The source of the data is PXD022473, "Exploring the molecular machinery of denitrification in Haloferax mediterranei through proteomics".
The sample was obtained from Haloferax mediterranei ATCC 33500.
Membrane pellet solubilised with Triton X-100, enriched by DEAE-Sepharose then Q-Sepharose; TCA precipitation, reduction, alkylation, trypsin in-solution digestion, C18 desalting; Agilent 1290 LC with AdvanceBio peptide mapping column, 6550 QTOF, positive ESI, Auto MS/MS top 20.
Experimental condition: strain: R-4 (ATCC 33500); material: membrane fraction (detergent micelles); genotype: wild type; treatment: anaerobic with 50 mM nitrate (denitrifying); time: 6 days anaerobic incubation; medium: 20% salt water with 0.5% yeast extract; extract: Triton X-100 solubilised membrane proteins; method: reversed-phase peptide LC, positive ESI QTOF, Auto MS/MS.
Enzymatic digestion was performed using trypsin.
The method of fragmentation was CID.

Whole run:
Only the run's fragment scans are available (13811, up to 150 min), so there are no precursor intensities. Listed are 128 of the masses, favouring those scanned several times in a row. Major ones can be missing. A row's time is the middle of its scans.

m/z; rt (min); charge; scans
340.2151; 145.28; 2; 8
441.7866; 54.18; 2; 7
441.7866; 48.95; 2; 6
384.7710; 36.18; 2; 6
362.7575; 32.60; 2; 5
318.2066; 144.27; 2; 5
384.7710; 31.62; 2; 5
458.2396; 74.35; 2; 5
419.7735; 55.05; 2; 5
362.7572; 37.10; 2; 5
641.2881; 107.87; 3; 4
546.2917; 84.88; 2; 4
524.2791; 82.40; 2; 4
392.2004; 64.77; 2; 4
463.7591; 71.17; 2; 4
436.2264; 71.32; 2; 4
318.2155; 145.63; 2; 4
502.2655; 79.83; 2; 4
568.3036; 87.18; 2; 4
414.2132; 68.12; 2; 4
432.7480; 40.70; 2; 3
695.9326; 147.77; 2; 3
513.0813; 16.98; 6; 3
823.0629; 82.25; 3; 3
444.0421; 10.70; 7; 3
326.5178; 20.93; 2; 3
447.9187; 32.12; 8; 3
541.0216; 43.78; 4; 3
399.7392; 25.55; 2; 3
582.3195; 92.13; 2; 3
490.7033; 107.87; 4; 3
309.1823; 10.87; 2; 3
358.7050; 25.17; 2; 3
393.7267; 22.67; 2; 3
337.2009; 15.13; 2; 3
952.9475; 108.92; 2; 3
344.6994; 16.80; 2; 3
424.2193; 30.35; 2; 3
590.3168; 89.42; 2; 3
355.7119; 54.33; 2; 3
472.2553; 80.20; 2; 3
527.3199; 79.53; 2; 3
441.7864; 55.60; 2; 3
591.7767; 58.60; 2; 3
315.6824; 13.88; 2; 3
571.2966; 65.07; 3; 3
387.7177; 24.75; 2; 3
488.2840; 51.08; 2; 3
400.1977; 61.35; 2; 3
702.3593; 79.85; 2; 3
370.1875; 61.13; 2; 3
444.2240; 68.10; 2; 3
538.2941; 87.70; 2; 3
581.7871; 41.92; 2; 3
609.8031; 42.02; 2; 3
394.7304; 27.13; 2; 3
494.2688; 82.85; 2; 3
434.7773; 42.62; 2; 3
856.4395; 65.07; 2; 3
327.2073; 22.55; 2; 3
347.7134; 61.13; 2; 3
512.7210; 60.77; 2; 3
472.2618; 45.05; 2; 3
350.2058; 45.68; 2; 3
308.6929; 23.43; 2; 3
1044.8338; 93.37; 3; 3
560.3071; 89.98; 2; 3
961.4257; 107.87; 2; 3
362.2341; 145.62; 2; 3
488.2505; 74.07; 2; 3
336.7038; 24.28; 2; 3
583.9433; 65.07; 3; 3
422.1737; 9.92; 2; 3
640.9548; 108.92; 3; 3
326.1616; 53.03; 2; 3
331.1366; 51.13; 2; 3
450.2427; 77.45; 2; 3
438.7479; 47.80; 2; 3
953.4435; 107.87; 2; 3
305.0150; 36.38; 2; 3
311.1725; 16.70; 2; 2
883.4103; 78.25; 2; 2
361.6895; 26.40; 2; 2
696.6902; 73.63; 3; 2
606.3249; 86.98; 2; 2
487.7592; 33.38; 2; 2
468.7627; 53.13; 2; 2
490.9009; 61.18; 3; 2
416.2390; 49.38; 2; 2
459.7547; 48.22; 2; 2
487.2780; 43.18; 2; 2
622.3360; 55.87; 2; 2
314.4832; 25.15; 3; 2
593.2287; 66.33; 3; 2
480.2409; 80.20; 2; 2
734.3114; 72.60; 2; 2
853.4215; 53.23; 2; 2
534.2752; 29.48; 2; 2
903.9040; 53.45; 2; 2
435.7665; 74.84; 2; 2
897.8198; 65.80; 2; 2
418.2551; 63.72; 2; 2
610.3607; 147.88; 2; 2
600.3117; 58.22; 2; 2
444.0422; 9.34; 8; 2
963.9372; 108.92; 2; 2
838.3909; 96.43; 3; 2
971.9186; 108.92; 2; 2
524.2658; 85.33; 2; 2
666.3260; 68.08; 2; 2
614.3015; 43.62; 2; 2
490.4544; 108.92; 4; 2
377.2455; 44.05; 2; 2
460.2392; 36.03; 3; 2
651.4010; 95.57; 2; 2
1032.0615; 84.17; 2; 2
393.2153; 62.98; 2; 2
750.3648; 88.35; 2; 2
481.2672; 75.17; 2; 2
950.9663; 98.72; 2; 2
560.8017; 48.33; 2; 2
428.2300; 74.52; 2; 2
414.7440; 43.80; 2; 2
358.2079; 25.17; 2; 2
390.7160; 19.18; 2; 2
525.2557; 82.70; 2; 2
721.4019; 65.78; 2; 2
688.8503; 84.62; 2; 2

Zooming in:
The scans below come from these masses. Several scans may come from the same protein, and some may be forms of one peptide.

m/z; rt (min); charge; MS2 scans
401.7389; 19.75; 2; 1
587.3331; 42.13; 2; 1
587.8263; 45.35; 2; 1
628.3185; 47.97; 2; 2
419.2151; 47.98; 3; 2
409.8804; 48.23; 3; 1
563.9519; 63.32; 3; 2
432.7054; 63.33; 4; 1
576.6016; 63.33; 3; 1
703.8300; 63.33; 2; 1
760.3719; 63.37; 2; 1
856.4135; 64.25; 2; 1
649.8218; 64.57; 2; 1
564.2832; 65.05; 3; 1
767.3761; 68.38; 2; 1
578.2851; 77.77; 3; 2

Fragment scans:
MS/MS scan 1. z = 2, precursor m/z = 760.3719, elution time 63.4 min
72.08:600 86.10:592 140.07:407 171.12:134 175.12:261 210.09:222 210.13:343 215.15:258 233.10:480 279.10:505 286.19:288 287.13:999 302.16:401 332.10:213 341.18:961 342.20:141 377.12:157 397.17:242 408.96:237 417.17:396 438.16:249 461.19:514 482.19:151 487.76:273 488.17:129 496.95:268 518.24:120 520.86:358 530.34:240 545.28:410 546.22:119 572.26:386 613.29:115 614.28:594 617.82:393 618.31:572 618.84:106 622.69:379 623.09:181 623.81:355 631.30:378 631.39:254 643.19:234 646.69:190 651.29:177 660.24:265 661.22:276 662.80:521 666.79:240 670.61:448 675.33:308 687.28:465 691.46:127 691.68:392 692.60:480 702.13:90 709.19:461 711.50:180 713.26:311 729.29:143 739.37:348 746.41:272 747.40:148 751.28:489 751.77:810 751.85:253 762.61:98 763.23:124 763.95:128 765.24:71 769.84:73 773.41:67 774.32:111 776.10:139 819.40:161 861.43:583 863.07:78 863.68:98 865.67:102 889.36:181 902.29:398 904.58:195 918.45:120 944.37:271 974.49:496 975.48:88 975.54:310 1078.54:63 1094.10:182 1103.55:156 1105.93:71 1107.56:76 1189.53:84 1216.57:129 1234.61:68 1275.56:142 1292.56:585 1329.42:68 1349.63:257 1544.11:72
Plausible peptides:
* LGDMELDDTLNKR (almost certain)
From: Phosphoesterase (hflC, I3R2N0)
Assignments: 86.10 (L/I immonium), 175.12 (y1), 286.19 (y2-NH3), 417.17 (b4), 487.76 (y8++), 530.34 (y4), 546.22 (b5), 617.82 (y10++), 631.39 (y5), 675.33 (y11++), 746.41 (y6), 751.85 (precursor-NH3++), 774.32 (b7), 861.43 (y7), 889.36 (b8), 1103.55 (y9), 1234.61 (y10), 1349.63 (y11)

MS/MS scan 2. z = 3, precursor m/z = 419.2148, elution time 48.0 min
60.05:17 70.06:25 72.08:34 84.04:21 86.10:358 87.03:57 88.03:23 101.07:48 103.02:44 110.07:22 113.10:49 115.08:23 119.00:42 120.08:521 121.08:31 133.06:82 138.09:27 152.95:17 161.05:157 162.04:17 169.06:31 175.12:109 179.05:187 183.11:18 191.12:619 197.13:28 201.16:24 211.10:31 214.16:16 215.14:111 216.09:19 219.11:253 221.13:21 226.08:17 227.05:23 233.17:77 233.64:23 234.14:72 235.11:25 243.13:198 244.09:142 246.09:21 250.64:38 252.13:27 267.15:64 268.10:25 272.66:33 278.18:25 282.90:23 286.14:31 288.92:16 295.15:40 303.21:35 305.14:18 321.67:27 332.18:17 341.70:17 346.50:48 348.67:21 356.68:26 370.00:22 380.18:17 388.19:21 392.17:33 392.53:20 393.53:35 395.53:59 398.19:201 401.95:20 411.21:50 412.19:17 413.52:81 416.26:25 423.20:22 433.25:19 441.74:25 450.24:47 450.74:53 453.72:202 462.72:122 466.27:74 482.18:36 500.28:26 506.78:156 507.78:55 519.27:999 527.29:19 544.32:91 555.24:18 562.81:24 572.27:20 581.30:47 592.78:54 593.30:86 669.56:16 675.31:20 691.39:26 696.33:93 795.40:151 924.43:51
Plausible peptides:
* AFLEVDDYKR (almost certain)
From: Phosphoesterase (hflC, I3R2N0)
Assignments: 72.08 (V immonium), 86.10 (L/I immonium), 120.08 (F immonium), 175.12 (y1), 191.12 (a2), 215.14 (internal-LE-CO), 219.11 (b2), 233.64 (y3++), 243.13 (internal-LE), 303.21 (y2), 348.67 (y5++), 453.72 (y7-H2O++), 462.72 (y7++), 466.27 (y3), 519.27 (y8++), 581.30 (y4), 696.33 (y5), 795.40 (y6), 924.43 (y7)

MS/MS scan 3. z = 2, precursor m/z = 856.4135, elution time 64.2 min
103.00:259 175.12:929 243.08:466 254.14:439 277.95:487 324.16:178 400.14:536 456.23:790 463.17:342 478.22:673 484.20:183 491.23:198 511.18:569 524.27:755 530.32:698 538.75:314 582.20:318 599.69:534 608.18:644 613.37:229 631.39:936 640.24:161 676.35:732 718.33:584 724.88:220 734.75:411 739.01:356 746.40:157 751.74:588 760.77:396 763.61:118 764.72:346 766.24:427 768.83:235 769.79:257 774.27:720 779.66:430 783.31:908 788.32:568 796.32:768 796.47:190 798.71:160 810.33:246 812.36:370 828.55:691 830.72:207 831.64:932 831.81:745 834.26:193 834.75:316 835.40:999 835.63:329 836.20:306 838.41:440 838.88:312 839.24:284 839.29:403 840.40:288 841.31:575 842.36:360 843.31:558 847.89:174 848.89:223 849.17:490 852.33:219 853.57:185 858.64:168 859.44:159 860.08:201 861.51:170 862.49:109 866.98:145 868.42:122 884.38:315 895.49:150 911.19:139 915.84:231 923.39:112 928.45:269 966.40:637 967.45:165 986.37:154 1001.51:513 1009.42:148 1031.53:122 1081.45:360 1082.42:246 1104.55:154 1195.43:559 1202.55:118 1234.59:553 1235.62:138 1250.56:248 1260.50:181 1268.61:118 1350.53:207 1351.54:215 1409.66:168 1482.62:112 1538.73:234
Plausible peptides: none found

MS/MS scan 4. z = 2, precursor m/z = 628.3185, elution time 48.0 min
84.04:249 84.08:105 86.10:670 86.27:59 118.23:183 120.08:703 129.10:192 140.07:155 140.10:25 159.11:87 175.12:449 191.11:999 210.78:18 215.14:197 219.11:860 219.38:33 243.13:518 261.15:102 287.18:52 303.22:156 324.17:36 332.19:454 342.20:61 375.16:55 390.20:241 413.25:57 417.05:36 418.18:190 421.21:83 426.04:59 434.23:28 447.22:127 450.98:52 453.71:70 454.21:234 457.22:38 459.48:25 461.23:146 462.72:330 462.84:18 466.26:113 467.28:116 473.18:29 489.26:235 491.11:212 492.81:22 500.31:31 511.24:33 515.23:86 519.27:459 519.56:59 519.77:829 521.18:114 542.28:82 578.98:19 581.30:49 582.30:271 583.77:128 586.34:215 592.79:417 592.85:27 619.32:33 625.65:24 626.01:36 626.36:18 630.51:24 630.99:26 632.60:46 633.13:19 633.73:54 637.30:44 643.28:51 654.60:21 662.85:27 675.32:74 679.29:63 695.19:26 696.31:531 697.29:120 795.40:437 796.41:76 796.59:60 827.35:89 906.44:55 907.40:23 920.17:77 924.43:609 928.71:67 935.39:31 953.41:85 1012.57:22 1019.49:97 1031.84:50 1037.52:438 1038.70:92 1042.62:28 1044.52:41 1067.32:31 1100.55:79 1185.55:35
The same neutral mass as scan 2, at another charge and at about the same time. Shared peaks include that scan's y1, y2, y4, y5, y6, y7, y7++ and y8++.
Plausible peptides:
* AFLEVDDYKR (almost certain)
From: Phosphoesterase (hflC, I3R2N0)
Assignments: 84.04 (E-H2O immonium), 84.08 (K-NH3 immonium), 86.10 (L/I immonium), 120.08 (F immonium), 175.12 (y1), 191.11 (a2), 219.11 (b2), 243.13 (internal-LE), 303.22 (y2), 332.19 (b3), 342.20 (internal-LEV), 453.71 (y7-H2O++), 454.21 (y7-NH3++), 457.22 (internal-LEVD), 462.72 (y7++), 519.27 (y8++), 581.30 (y4), 592.79 (y9++), 619.32 (precursor-H2O++), 675.32 (b6), 679.29 (y5-NH3), 696.31 (y5), 795.40 (y6), 906.44 (y7-H2O), 907.40 (y7-NH3), 924.43 (y7), 935.39 (b8-H2O), 953.41 (b8), 1019.49 (y8-H2O), 1037.52 (y8)

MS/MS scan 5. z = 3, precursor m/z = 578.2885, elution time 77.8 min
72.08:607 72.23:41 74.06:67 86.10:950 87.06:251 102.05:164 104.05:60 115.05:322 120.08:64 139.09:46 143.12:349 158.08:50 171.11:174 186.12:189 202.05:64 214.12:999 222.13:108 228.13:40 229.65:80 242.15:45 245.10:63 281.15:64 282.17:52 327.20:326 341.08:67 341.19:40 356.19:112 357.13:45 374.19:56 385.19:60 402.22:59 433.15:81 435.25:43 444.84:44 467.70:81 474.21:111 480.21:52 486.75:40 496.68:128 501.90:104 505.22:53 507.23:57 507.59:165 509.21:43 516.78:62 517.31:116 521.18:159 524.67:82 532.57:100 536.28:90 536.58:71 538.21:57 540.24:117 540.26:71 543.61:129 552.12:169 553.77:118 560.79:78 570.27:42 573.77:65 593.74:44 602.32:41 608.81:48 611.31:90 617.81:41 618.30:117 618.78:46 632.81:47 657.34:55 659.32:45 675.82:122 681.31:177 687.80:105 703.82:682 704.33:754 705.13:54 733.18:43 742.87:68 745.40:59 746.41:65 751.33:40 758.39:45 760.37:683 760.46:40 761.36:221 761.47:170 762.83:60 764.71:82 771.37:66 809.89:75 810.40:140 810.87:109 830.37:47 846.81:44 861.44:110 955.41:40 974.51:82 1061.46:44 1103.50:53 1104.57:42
Plausible peptides:
* (+43.01)-AVLGDMELDDTLNKR (less likely)
From: Phosphoesterase (hflC, I3R2N0), if the peptide is right
Assignments: 72.08 (V immonium), 74.06 (T immonium), 86.10 (L/I immonium), 87.06 (a1), 102.05 (E immonium), 104.05 (M immonium), 115.05 (b1), 143.12 (internal-LG-CO), 171.11 (internal-LG), 186.12 (a2), 214.12 (b2), 228.13 (internal-LN), 327.20 (b3), 617.81 (y10++), 703.82 (y12++), 704.33 (y12++ M+1), 746.41 (y6), 760.37 (y13++), 771.37 (b14-NH3++), 861.44 (y7)

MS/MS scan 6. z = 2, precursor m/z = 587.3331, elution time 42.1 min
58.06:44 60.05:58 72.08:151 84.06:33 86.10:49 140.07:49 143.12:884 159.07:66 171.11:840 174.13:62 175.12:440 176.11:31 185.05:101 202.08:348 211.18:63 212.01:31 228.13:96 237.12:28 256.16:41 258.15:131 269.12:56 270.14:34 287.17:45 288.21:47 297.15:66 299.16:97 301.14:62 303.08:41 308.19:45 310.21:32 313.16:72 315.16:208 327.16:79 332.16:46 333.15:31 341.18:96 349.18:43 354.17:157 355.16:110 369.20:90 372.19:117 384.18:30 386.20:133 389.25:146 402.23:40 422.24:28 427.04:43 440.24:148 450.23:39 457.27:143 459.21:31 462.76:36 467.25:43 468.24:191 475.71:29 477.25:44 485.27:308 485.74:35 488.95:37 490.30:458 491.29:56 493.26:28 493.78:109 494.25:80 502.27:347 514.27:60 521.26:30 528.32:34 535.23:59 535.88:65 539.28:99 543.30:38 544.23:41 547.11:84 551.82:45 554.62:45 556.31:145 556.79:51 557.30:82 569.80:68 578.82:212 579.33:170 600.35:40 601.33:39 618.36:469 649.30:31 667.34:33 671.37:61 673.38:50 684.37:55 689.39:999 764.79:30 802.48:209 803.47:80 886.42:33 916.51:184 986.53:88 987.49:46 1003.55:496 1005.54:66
Plausible peptides:
* AVSNLAQTTLR (almost certain)
From: Phosphoesterase (hflC, I3R2N0)
Assignments: 72.08 (V immonium), 86.10 (L/I immonium), 143.12 (a2), 171.11 (b2), 175.12 (y1), 202.08 (internal-SN), 258.15 (b3), 288.21 (y2), 354.17 (b4-H2O), 355.16 (b4-NH3), 372.19 (b4), 386.20 (internal-SNLA), 389.25 (y3), 468.24 (b5-NH3), 485.27 (b5), 490.30 (y4), 502.27 (y9++), 528.32 (a6), 539.28 (b6-NH3), 543.30 (y10-NH3++), 551.82 (y10++), 556.31 (b6), 578.82 (precursor-NH3++), 600.35 (y5-H2O), 601.33 (y5-NH3), 618.36 (y5), 667.34 (b7-NH3), 684.37 (b7), 689.39 (y6), 802.48 (y7), 916.51 (y8), 986.53 (y9-NH3), 1003.55 (y9)

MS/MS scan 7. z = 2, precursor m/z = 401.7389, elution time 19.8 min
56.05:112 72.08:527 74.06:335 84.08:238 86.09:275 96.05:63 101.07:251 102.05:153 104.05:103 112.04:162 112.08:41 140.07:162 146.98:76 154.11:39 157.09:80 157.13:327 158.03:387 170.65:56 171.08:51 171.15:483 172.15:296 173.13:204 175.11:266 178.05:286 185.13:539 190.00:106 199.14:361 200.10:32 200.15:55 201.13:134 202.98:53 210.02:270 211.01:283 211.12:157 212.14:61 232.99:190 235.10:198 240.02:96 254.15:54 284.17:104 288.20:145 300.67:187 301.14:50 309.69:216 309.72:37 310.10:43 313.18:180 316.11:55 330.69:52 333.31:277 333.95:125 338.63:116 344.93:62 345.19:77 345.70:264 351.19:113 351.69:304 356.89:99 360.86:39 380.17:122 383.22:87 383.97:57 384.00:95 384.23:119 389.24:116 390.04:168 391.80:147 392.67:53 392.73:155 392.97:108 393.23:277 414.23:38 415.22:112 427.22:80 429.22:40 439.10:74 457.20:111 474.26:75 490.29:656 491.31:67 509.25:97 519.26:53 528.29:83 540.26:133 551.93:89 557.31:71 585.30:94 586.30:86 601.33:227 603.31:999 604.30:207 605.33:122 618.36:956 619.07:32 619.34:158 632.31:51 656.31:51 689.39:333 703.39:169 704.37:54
Against scan 6, this peptide measures about 371.19 Da lighter. The peaks in common include that scan's y2, y4, y5 and y6. Shifted by that mass: that scan's b6 to 185.13 (b2 here), b7 to 313.18 (b3 here).
Plausible peptides:
* LAQTTLR (highly likely)
From: Phosphoesterase (hflC, I3R2N0)
Assignments: 74.06 (T immonium), 86.09 (L/I immonium), 101.07 (Q immonium), 157.13 (a2), 185.13 (b2), 288.20 (y2), 309.69 (y5++), 313.18 (b3), 392.73 (precursor-H2O++), 393.23 (precursor-NH3++), 414.23 (b4), 490.29 (y4), 601.33 (y5-NH3), 618.36 (y5), 689.39 (y6)

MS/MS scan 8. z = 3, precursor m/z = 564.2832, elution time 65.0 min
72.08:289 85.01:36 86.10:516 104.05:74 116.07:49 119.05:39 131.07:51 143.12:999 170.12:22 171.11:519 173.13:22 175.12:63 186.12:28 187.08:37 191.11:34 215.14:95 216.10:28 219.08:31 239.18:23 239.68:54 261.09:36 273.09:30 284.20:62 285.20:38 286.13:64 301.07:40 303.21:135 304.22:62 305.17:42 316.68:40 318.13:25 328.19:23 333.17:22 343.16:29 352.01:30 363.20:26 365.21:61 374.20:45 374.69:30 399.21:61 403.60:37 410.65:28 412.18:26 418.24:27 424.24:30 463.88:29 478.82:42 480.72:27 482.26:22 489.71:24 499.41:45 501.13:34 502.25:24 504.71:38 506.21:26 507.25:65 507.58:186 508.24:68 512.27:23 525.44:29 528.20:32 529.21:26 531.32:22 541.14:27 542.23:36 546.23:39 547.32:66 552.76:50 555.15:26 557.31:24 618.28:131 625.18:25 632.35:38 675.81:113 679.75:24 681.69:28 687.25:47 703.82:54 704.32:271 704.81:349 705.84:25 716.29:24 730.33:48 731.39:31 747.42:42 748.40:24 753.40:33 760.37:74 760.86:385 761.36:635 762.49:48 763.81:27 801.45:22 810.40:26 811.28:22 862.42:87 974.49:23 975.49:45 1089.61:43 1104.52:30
Plausible peptides:
* AVLGDMELDDTLN(+0.98)KR (almost certain)
From: Phosphoesterase (hflC, I3R2N0)
Assignments: 72.08 (V immonium), 86.10 (L/I immonium), 104.05 (M immonium), 143.12 (a2), 171.11 (b2), 175.12 (y1), 215.14 (internal-TL), 261.09 (internal-ME), 284.20 (b3), 286.13 (internal-LGD), 303.21 (y2), 316.68 (y5++), 374.20 (y6++), 418.24 (y3), 531.32 (y4), 618.28 (y10++), 632.35 (y5), 675.81 (y11++), 704.32 (y12++), 760.86 (y13++), 761.36 (y13++ M+1), 810.40 (y14++), 862.42 (y7), 975.49 (y8), 1104.52 (y9)

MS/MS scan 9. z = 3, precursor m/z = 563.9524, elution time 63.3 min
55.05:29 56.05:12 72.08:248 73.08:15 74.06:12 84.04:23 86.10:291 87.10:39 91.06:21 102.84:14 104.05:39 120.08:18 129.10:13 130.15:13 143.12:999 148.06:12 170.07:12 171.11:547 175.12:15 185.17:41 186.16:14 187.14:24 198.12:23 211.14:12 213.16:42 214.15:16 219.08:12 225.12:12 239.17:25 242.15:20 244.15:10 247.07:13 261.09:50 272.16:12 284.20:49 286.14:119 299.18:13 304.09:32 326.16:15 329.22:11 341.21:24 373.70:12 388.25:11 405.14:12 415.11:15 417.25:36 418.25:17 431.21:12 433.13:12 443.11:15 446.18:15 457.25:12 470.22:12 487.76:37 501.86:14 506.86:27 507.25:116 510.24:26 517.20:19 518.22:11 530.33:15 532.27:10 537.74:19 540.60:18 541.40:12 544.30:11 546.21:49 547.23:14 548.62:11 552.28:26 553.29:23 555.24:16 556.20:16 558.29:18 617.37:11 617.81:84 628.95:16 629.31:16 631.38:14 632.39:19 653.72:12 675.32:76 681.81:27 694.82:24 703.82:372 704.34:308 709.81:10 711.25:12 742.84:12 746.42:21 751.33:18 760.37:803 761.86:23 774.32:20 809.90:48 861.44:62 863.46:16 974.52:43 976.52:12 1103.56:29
Against scan 8, this peptide measures about 0.99 Da lighter. Shared peaks include that scan's b2, b3 and y1. Moved by the same mass, divided by the ion's charge: that scan's y3 to 417.25, y4 to 530.33, y7 to 861.44, y8 to 974.52, y11++ to 675.32.
Plausible peptides:
* AVLGDMELDDTLNKR (almost certain)
From: Phosphoesterase (hflC, I3R2N0)
Assignments: 72.08 (V immonium), 84.04 (E-H2O immonium), 86.10 (L/I immonium), 104.05 (M immonium), 143.12 (a2), 171.11 (b2), 175.12 (y1), 213.16 (internal-VL), 247.07 (internal-DM), 284.20 (b3), 286.14 (internal-LGD), 341.21 (b4), 417.25 (y3), 433.13 (internal-GDME), 487.76 (y8++), 507.25 (y13+++), 530.33 (y4), 552.28 (y9++), 617.81 (y10++), 631.38 (y5), 675.32 (y11++), 694.82 (y12-H2O++), 703.82 (y12++), 746.42 (y6), 760.37 (y13++), 809.90 (y14++), 861.44 (y7), 974.52 (y8), 1103.56 (y9)

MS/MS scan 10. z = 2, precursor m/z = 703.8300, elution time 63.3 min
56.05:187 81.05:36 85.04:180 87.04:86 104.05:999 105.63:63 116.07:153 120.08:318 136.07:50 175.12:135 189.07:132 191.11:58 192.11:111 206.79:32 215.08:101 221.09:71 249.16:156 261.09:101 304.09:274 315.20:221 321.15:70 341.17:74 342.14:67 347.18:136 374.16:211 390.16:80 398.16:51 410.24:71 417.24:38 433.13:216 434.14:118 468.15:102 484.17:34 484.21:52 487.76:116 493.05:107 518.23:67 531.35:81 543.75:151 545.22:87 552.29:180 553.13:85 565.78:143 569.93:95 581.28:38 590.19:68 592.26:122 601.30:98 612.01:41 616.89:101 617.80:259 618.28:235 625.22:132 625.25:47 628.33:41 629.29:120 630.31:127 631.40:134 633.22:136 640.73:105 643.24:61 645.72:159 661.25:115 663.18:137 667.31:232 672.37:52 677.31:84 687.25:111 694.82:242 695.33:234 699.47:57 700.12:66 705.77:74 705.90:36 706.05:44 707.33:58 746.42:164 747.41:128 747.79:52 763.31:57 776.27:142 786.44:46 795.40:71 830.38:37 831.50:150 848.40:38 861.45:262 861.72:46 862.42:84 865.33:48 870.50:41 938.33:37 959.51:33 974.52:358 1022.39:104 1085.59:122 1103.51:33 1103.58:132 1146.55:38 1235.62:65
Relative to scan 1, the neutral mass is about 113.08 Da lighter. The peaks in common include that scan's y1, y5, y6, y7 and y8++. Moved by the same mass: that scan's b4 to 304.09 (b3 here), b5 to 433.13 (b4 here), b8 to 776.27 (b7 here).
Plausible peptides:
* GDMELDDTLNKR (almost certain)
From: Phosphoesterase (hflC, I3R2N0)
Assignments: 104.05 (M immonium), 175.12 (y1), 304.09 (b3), 433.13 (b4), 487.76 (y8++), 552.29 (y9++), 617.80 (y10++), 631.40 (y5), 643.24 (b6-H2O), 661.25 (b6), 694.82 (precursor-H2O++), 695.33 (precursor-NH3++), 746.42 (y6), 776.27 (b7), 861.45 (y7), 974.52 (y8), 1103.58 (y9)

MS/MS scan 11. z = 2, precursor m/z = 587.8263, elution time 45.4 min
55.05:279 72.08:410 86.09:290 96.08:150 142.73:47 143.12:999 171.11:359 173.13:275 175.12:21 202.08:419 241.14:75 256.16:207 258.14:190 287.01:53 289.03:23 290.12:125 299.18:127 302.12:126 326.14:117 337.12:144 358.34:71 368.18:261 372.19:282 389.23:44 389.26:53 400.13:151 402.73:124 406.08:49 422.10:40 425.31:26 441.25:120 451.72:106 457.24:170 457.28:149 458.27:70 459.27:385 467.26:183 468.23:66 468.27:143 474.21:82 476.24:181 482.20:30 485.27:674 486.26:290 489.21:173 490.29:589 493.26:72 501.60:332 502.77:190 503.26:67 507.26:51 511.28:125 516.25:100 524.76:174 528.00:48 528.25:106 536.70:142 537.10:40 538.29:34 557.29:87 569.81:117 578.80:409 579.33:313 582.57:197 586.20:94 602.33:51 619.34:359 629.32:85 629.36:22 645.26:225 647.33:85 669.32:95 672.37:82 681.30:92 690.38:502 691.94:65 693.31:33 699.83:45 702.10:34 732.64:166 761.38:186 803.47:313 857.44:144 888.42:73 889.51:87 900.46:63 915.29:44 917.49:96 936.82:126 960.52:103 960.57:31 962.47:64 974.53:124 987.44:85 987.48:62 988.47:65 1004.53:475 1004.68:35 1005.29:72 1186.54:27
Compared with scan 6, this peptide measures about 0.99 Da heavier. Recurring here: scan 6's b3, b4, b5, y3 and y4. Moved by the same mass: that scan's y5 to 619.34, y6 to 690.38, y7 to 803.47, y8 to 917.49, y9 to 1004.53.
Plausible peptides:
* AVSNLAQ(+0.98)TTLR (almost certain)
From: Phosphoesterase (hflC, I3R2N0)
Assignments: 72.08 (V immonium), 143.12 (a2), 258.14 (b3), 372.19 (b4), 389.26 (y3), 457.28 (a5), 467.26 (b5-H2O), 485.27 (b5), 490.29 (y4), 502.77 (y9++), 538.29 (b6-H2O), 619.34 (y5), 672.37 (y6-H2O), 690.38 (y6), 803.47 (y7), 900.46 (y8-NH3), 917.49 (y8), 1004.53 (y9)

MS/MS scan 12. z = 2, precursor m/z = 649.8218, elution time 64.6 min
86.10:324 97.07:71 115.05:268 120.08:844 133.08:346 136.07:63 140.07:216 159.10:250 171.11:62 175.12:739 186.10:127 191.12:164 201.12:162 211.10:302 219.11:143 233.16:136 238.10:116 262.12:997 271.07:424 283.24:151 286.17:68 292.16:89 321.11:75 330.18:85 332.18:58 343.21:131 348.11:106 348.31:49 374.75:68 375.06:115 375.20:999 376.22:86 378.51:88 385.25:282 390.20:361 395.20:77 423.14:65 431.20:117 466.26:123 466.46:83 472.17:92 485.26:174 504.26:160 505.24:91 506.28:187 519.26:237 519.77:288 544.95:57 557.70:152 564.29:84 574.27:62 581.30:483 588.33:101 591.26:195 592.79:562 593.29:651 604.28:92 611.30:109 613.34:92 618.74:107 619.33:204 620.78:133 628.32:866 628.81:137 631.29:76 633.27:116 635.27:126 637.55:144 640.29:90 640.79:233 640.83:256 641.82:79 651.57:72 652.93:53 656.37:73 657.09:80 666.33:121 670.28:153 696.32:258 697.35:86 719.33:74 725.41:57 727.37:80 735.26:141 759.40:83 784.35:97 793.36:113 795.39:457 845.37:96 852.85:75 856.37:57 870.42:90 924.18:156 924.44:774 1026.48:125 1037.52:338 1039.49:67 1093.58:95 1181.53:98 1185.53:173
Relative to scan 2, the neutral mass is about 43.01 Da heavier. Shared peaks include scan 2's y1, y4, y5, y6, y7 and y8++. Moved by the same mass: scan 2's b2 to 262.12.
Plausible peptides:
* (+43.01)-AFLEVDDYKR (highly likely)
From: Phosphoesterase (hflC, I3R2N0)
Assignments: 86.10 (L/I immonium), 115.05 (b1), 120.08 (F immonium), 136.07 (Y immonium), 175.12 (y1), 262.12 (b2), 375.20 (b3), 390.20 (internal-FLE), 519.26 (y8++), 581.30 (y4), 592.79 (y9++), 593.29 (y9++ M+1), 640.83 (precursor-H2O++), 696.32 (y5), 795.39 (y6), 924.44 (y7), 1037.52 (y8)

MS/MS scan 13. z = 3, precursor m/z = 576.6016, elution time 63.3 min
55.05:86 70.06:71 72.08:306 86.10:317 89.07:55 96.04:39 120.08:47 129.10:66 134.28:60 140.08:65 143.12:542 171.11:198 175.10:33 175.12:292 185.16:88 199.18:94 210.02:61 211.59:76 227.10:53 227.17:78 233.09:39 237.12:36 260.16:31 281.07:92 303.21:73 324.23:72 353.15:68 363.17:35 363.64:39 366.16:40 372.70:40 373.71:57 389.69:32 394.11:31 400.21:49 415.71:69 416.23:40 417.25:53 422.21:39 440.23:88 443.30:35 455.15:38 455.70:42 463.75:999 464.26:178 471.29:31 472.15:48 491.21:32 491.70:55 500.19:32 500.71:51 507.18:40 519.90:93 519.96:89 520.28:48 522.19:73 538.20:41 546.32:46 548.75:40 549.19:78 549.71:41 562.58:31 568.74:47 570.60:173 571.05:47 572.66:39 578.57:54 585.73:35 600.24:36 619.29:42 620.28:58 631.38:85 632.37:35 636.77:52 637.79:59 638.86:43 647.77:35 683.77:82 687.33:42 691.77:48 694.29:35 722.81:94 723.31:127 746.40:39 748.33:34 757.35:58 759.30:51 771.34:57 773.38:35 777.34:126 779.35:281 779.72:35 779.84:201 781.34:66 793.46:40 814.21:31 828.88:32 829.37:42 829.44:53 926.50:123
Relative to scan 9, the neutral mass is about 37.95 Da heavier. Recurring here: scan 9's b2, y1, y3 and y5. Moved by the same mass, divided by the ion's charge: scan 9's y11++ to 694.29, y12++ to 722.81, y13++ to 779.35, y13+++ to 519.90, y14++ to 828.88.
Plausible peptides:
* AVLGDMELDDTLNKR, carrying a calcium ion in place of two protons (+37.947 Da) at an undetermined site (highly likely)
From: Phosphoesterase (hflC, I3R2N0)
Assignments: 72.08 (V immonium), 86.10 (L/I immonium), 143.12 (a2), 171.11 (b2), 175.12 (y1), 303.21 (y2), 373.71 (y6++), 417.25 (y3), 519.90 (y13+++), 570.60 (precursor-H2O+++), 631.38 (y5), 694.29 (y11++), 722.81 (y12++), 723.31 (y12++ M+1), 746.40 (y6), 777.34 (b14++), 779.35 (y13++), 828.88 (y14++)

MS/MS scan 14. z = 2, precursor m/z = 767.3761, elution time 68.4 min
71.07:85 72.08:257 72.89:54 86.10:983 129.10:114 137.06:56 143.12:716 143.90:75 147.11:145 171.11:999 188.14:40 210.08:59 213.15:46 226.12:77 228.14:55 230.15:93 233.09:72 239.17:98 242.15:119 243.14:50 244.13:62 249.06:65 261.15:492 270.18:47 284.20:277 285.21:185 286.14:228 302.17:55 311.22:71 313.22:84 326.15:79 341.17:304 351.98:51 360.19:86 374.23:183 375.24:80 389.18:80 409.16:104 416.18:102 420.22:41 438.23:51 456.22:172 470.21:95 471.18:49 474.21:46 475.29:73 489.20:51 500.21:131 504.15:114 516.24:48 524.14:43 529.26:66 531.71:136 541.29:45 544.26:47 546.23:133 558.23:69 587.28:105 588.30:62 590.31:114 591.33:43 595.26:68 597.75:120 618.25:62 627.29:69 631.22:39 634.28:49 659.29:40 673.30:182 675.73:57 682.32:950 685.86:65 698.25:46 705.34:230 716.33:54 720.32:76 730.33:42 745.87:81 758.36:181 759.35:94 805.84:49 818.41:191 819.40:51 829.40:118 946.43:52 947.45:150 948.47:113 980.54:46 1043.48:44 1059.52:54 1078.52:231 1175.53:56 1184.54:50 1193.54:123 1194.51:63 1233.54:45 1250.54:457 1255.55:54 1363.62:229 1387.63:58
Against scan 9, this peptide measures about 156.10 Da lighter. Recurring here: that scan's b2 and b3. Shifted by that mass: that scan's y3 to 261.15 (y2 here), y4 to 374.23 (y3 here), y5 to 475.29 (y4 here), y7 to 705.34 (y6 here), y8 to 818.41 (y7 here).
Plausible peptides:
* AVLGDMELDDTLNK (almost certain)
From: Phosphoesterase (hflC, I3R2N0)
Assignments: 72.08 (V immonium), 86.10 (L/I immonium), 143.12 (a2), 147.11 (y1), 171.11 (b2), 243.14 (y2-H2O), 244.13 (y2-NH3), 261.15 (y2), 270.18 (internal-VLG), 284.20 (b3), 374.23 (y3), 438.23 (b5-H2O), 475.29 (y4), 489.20 (internal-DMEL), 587.28 (b6), 590.31 (y5), 673.30 (y12-H2O++), 682.32 (y12++), 705.34 (y6), 716.33 (b7), 758.36 (precursor-H2O++), 818.41 (y7), 829.40 (b8), 947.45 (y8), 1078.52 (y9), 1175.53 (y10-H2O), 1193.54 (y10), 1233.54 (y11-NH3), 1250.54 (y11), 1363.62 (y12), 1387.63 (b13)

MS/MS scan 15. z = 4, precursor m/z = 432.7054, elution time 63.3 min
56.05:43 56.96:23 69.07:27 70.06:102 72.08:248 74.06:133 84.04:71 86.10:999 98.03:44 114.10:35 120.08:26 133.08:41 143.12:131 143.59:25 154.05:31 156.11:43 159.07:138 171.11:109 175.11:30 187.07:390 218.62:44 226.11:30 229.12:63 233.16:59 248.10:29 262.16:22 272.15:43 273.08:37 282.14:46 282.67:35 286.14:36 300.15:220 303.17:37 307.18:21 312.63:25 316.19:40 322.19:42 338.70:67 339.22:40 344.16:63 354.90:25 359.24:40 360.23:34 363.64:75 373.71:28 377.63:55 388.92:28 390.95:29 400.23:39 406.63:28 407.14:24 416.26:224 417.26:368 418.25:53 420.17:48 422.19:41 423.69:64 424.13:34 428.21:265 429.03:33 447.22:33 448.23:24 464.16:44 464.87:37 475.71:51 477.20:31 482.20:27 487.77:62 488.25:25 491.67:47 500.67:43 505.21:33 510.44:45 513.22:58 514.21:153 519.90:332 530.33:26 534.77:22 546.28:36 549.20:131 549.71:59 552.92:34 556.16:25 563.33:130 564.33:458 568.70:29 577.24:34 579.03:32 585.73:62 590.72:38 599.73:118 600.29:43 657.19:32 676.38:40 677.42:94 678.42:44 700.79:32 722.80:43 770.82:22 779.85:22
Relative to scan 9, the neutral mass is about 37.96 Da heavier. Shared peaks include scan 9's b2, y3, y4 and y8++. Moved by the same mass, divided by the ion's charge: scan 9's y12++ to 722.80, y13+++ to 519.90.
Plausible peptides:
* AVLGDMELDDTLNKR with a potassium ion in place of a proton (+37.956 Da) (unlocalised) (highly likely)
From: Phosphoesterase (hflC, I3R2N0)
Assignments: 72.08 (V immonium), 74.06 (T immonium), 84.04 (E-H2O immonium), 86.10 (L/I immonium), 143.12 (a2), 143.59 (y2-NH3++), 171.11 (b2), 316.19 (y5++), 373.71 (y6++), 400.23 (y3-NH3), 417.26 (y3), 428.21 (precursor-H2O++++), 482.20 (y12+++), 487.77 (y8++), 519.90 (y13+++), 530.33 (y4), 552.92 (y14+++), 722.80 (y12++), 770.82 (y13-NH3++)

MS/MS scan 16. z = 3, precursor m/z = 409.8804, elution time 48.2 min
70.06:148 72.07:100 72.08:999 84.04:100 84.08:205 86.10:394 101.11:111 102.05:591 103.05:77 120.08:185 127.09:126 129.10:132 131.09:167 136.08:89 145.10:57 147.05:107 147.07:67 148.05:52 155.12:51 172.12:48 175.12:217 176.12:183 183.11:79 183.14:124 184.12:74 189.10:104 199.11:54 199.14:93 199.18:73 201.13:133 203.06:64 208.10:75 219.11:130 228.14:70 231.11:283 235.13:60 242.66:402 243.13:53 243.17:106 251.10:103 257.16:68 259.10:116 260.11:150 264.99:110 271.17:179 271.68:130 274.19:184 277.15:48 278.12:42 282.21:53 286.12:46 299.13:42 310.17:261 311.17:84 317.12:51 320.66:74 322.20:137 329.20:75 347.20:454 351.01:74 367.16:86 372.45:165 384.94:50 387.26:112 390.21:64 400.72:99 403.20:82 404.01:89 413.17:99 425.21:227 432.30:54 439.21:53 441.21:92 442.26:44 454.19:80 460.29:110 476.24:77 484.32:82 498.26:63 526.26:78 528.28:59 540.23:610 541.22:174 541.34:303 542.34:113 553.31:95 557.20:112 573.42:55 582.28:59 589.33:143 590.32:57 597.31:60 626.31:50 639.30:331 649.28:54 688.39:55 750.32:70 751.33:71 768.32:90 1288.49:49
Plausible peptides:
* KAFLEVDDYK (almost certain)
From: Phosphoesterase (hflC, I3R2N0)
Assignments: 72.08 (V immonium), 84.04 (E-H2O immonium), 84.08 (K-NH3 immonium), 86.10 (L/I immonium), 101.11 (a1), 102.05 (E immonium), 120.08 (F immonium), 129.10 (y1-H2O), 136.08 (Y immonium), 183.11 (b2-NH3), 310.17 (y2), 329.20 (b3-H2O), 347.20 (b3), 425.21 (y3), 441.21 (y7++), 460.29 (b4), 540.23 (y4), 589.33 (b5), 639.30 (y5), 688.39 (b6), 750.32 (y6-H2O)

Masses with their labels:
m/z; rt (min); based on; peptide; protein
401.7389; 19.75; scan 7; LAQTTLR; hflC
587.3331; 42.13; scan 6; AVSNLAQTTLR; hflC
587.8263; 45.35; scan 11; AVSNLAQ(+0.98)TTLR; hflC
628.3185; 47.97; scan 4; AFLEVDDYKR; hflC
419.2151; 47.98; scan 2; AFLEVDDYKR; hflC
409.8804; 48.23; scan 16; KAFLEVDDYK; hflC
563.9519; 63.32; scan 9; AVLGDMELDDTLNKR; hflC
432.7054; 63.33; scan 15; AVLGDMELDDTLNKR with a potassium ion in place of a proton (+37.956 Da); the site is not settled; hflC
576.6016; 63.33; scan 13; AVLGDMELDDTLNKR and a calcium ion in place of two protons (+37.947 Da), position not fixed by the fragments; hflC
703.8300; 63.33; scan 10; GDMELDDTLNKR; hflC
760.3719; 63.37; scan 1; LGDMELDDTLNKR; hflC
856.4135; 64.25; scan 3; unknown; -
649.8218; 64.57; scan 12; (+43.01)-AFLEVDDYKR; hflC
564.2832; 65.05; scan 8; AVLGDMELDDTLN(+0.98)KR; hflC
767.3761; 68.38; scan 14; AVLGDMELDDTLNK; hflC
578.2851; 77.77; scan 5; (+43.01)-AVLGDMELDDTLNKR (only a guess); hflC, if the peptide is right

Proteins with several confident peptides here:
- Scans 1, 2, 4, 6, 7, 8, 9, 10, 11, 12, 13, 14, 15 and 16: 8 peptides of Phosphoesterase (hflC, I3R2N0). These scans cover residues 108-144 of its 426 residues. Scan 5 may belong here too.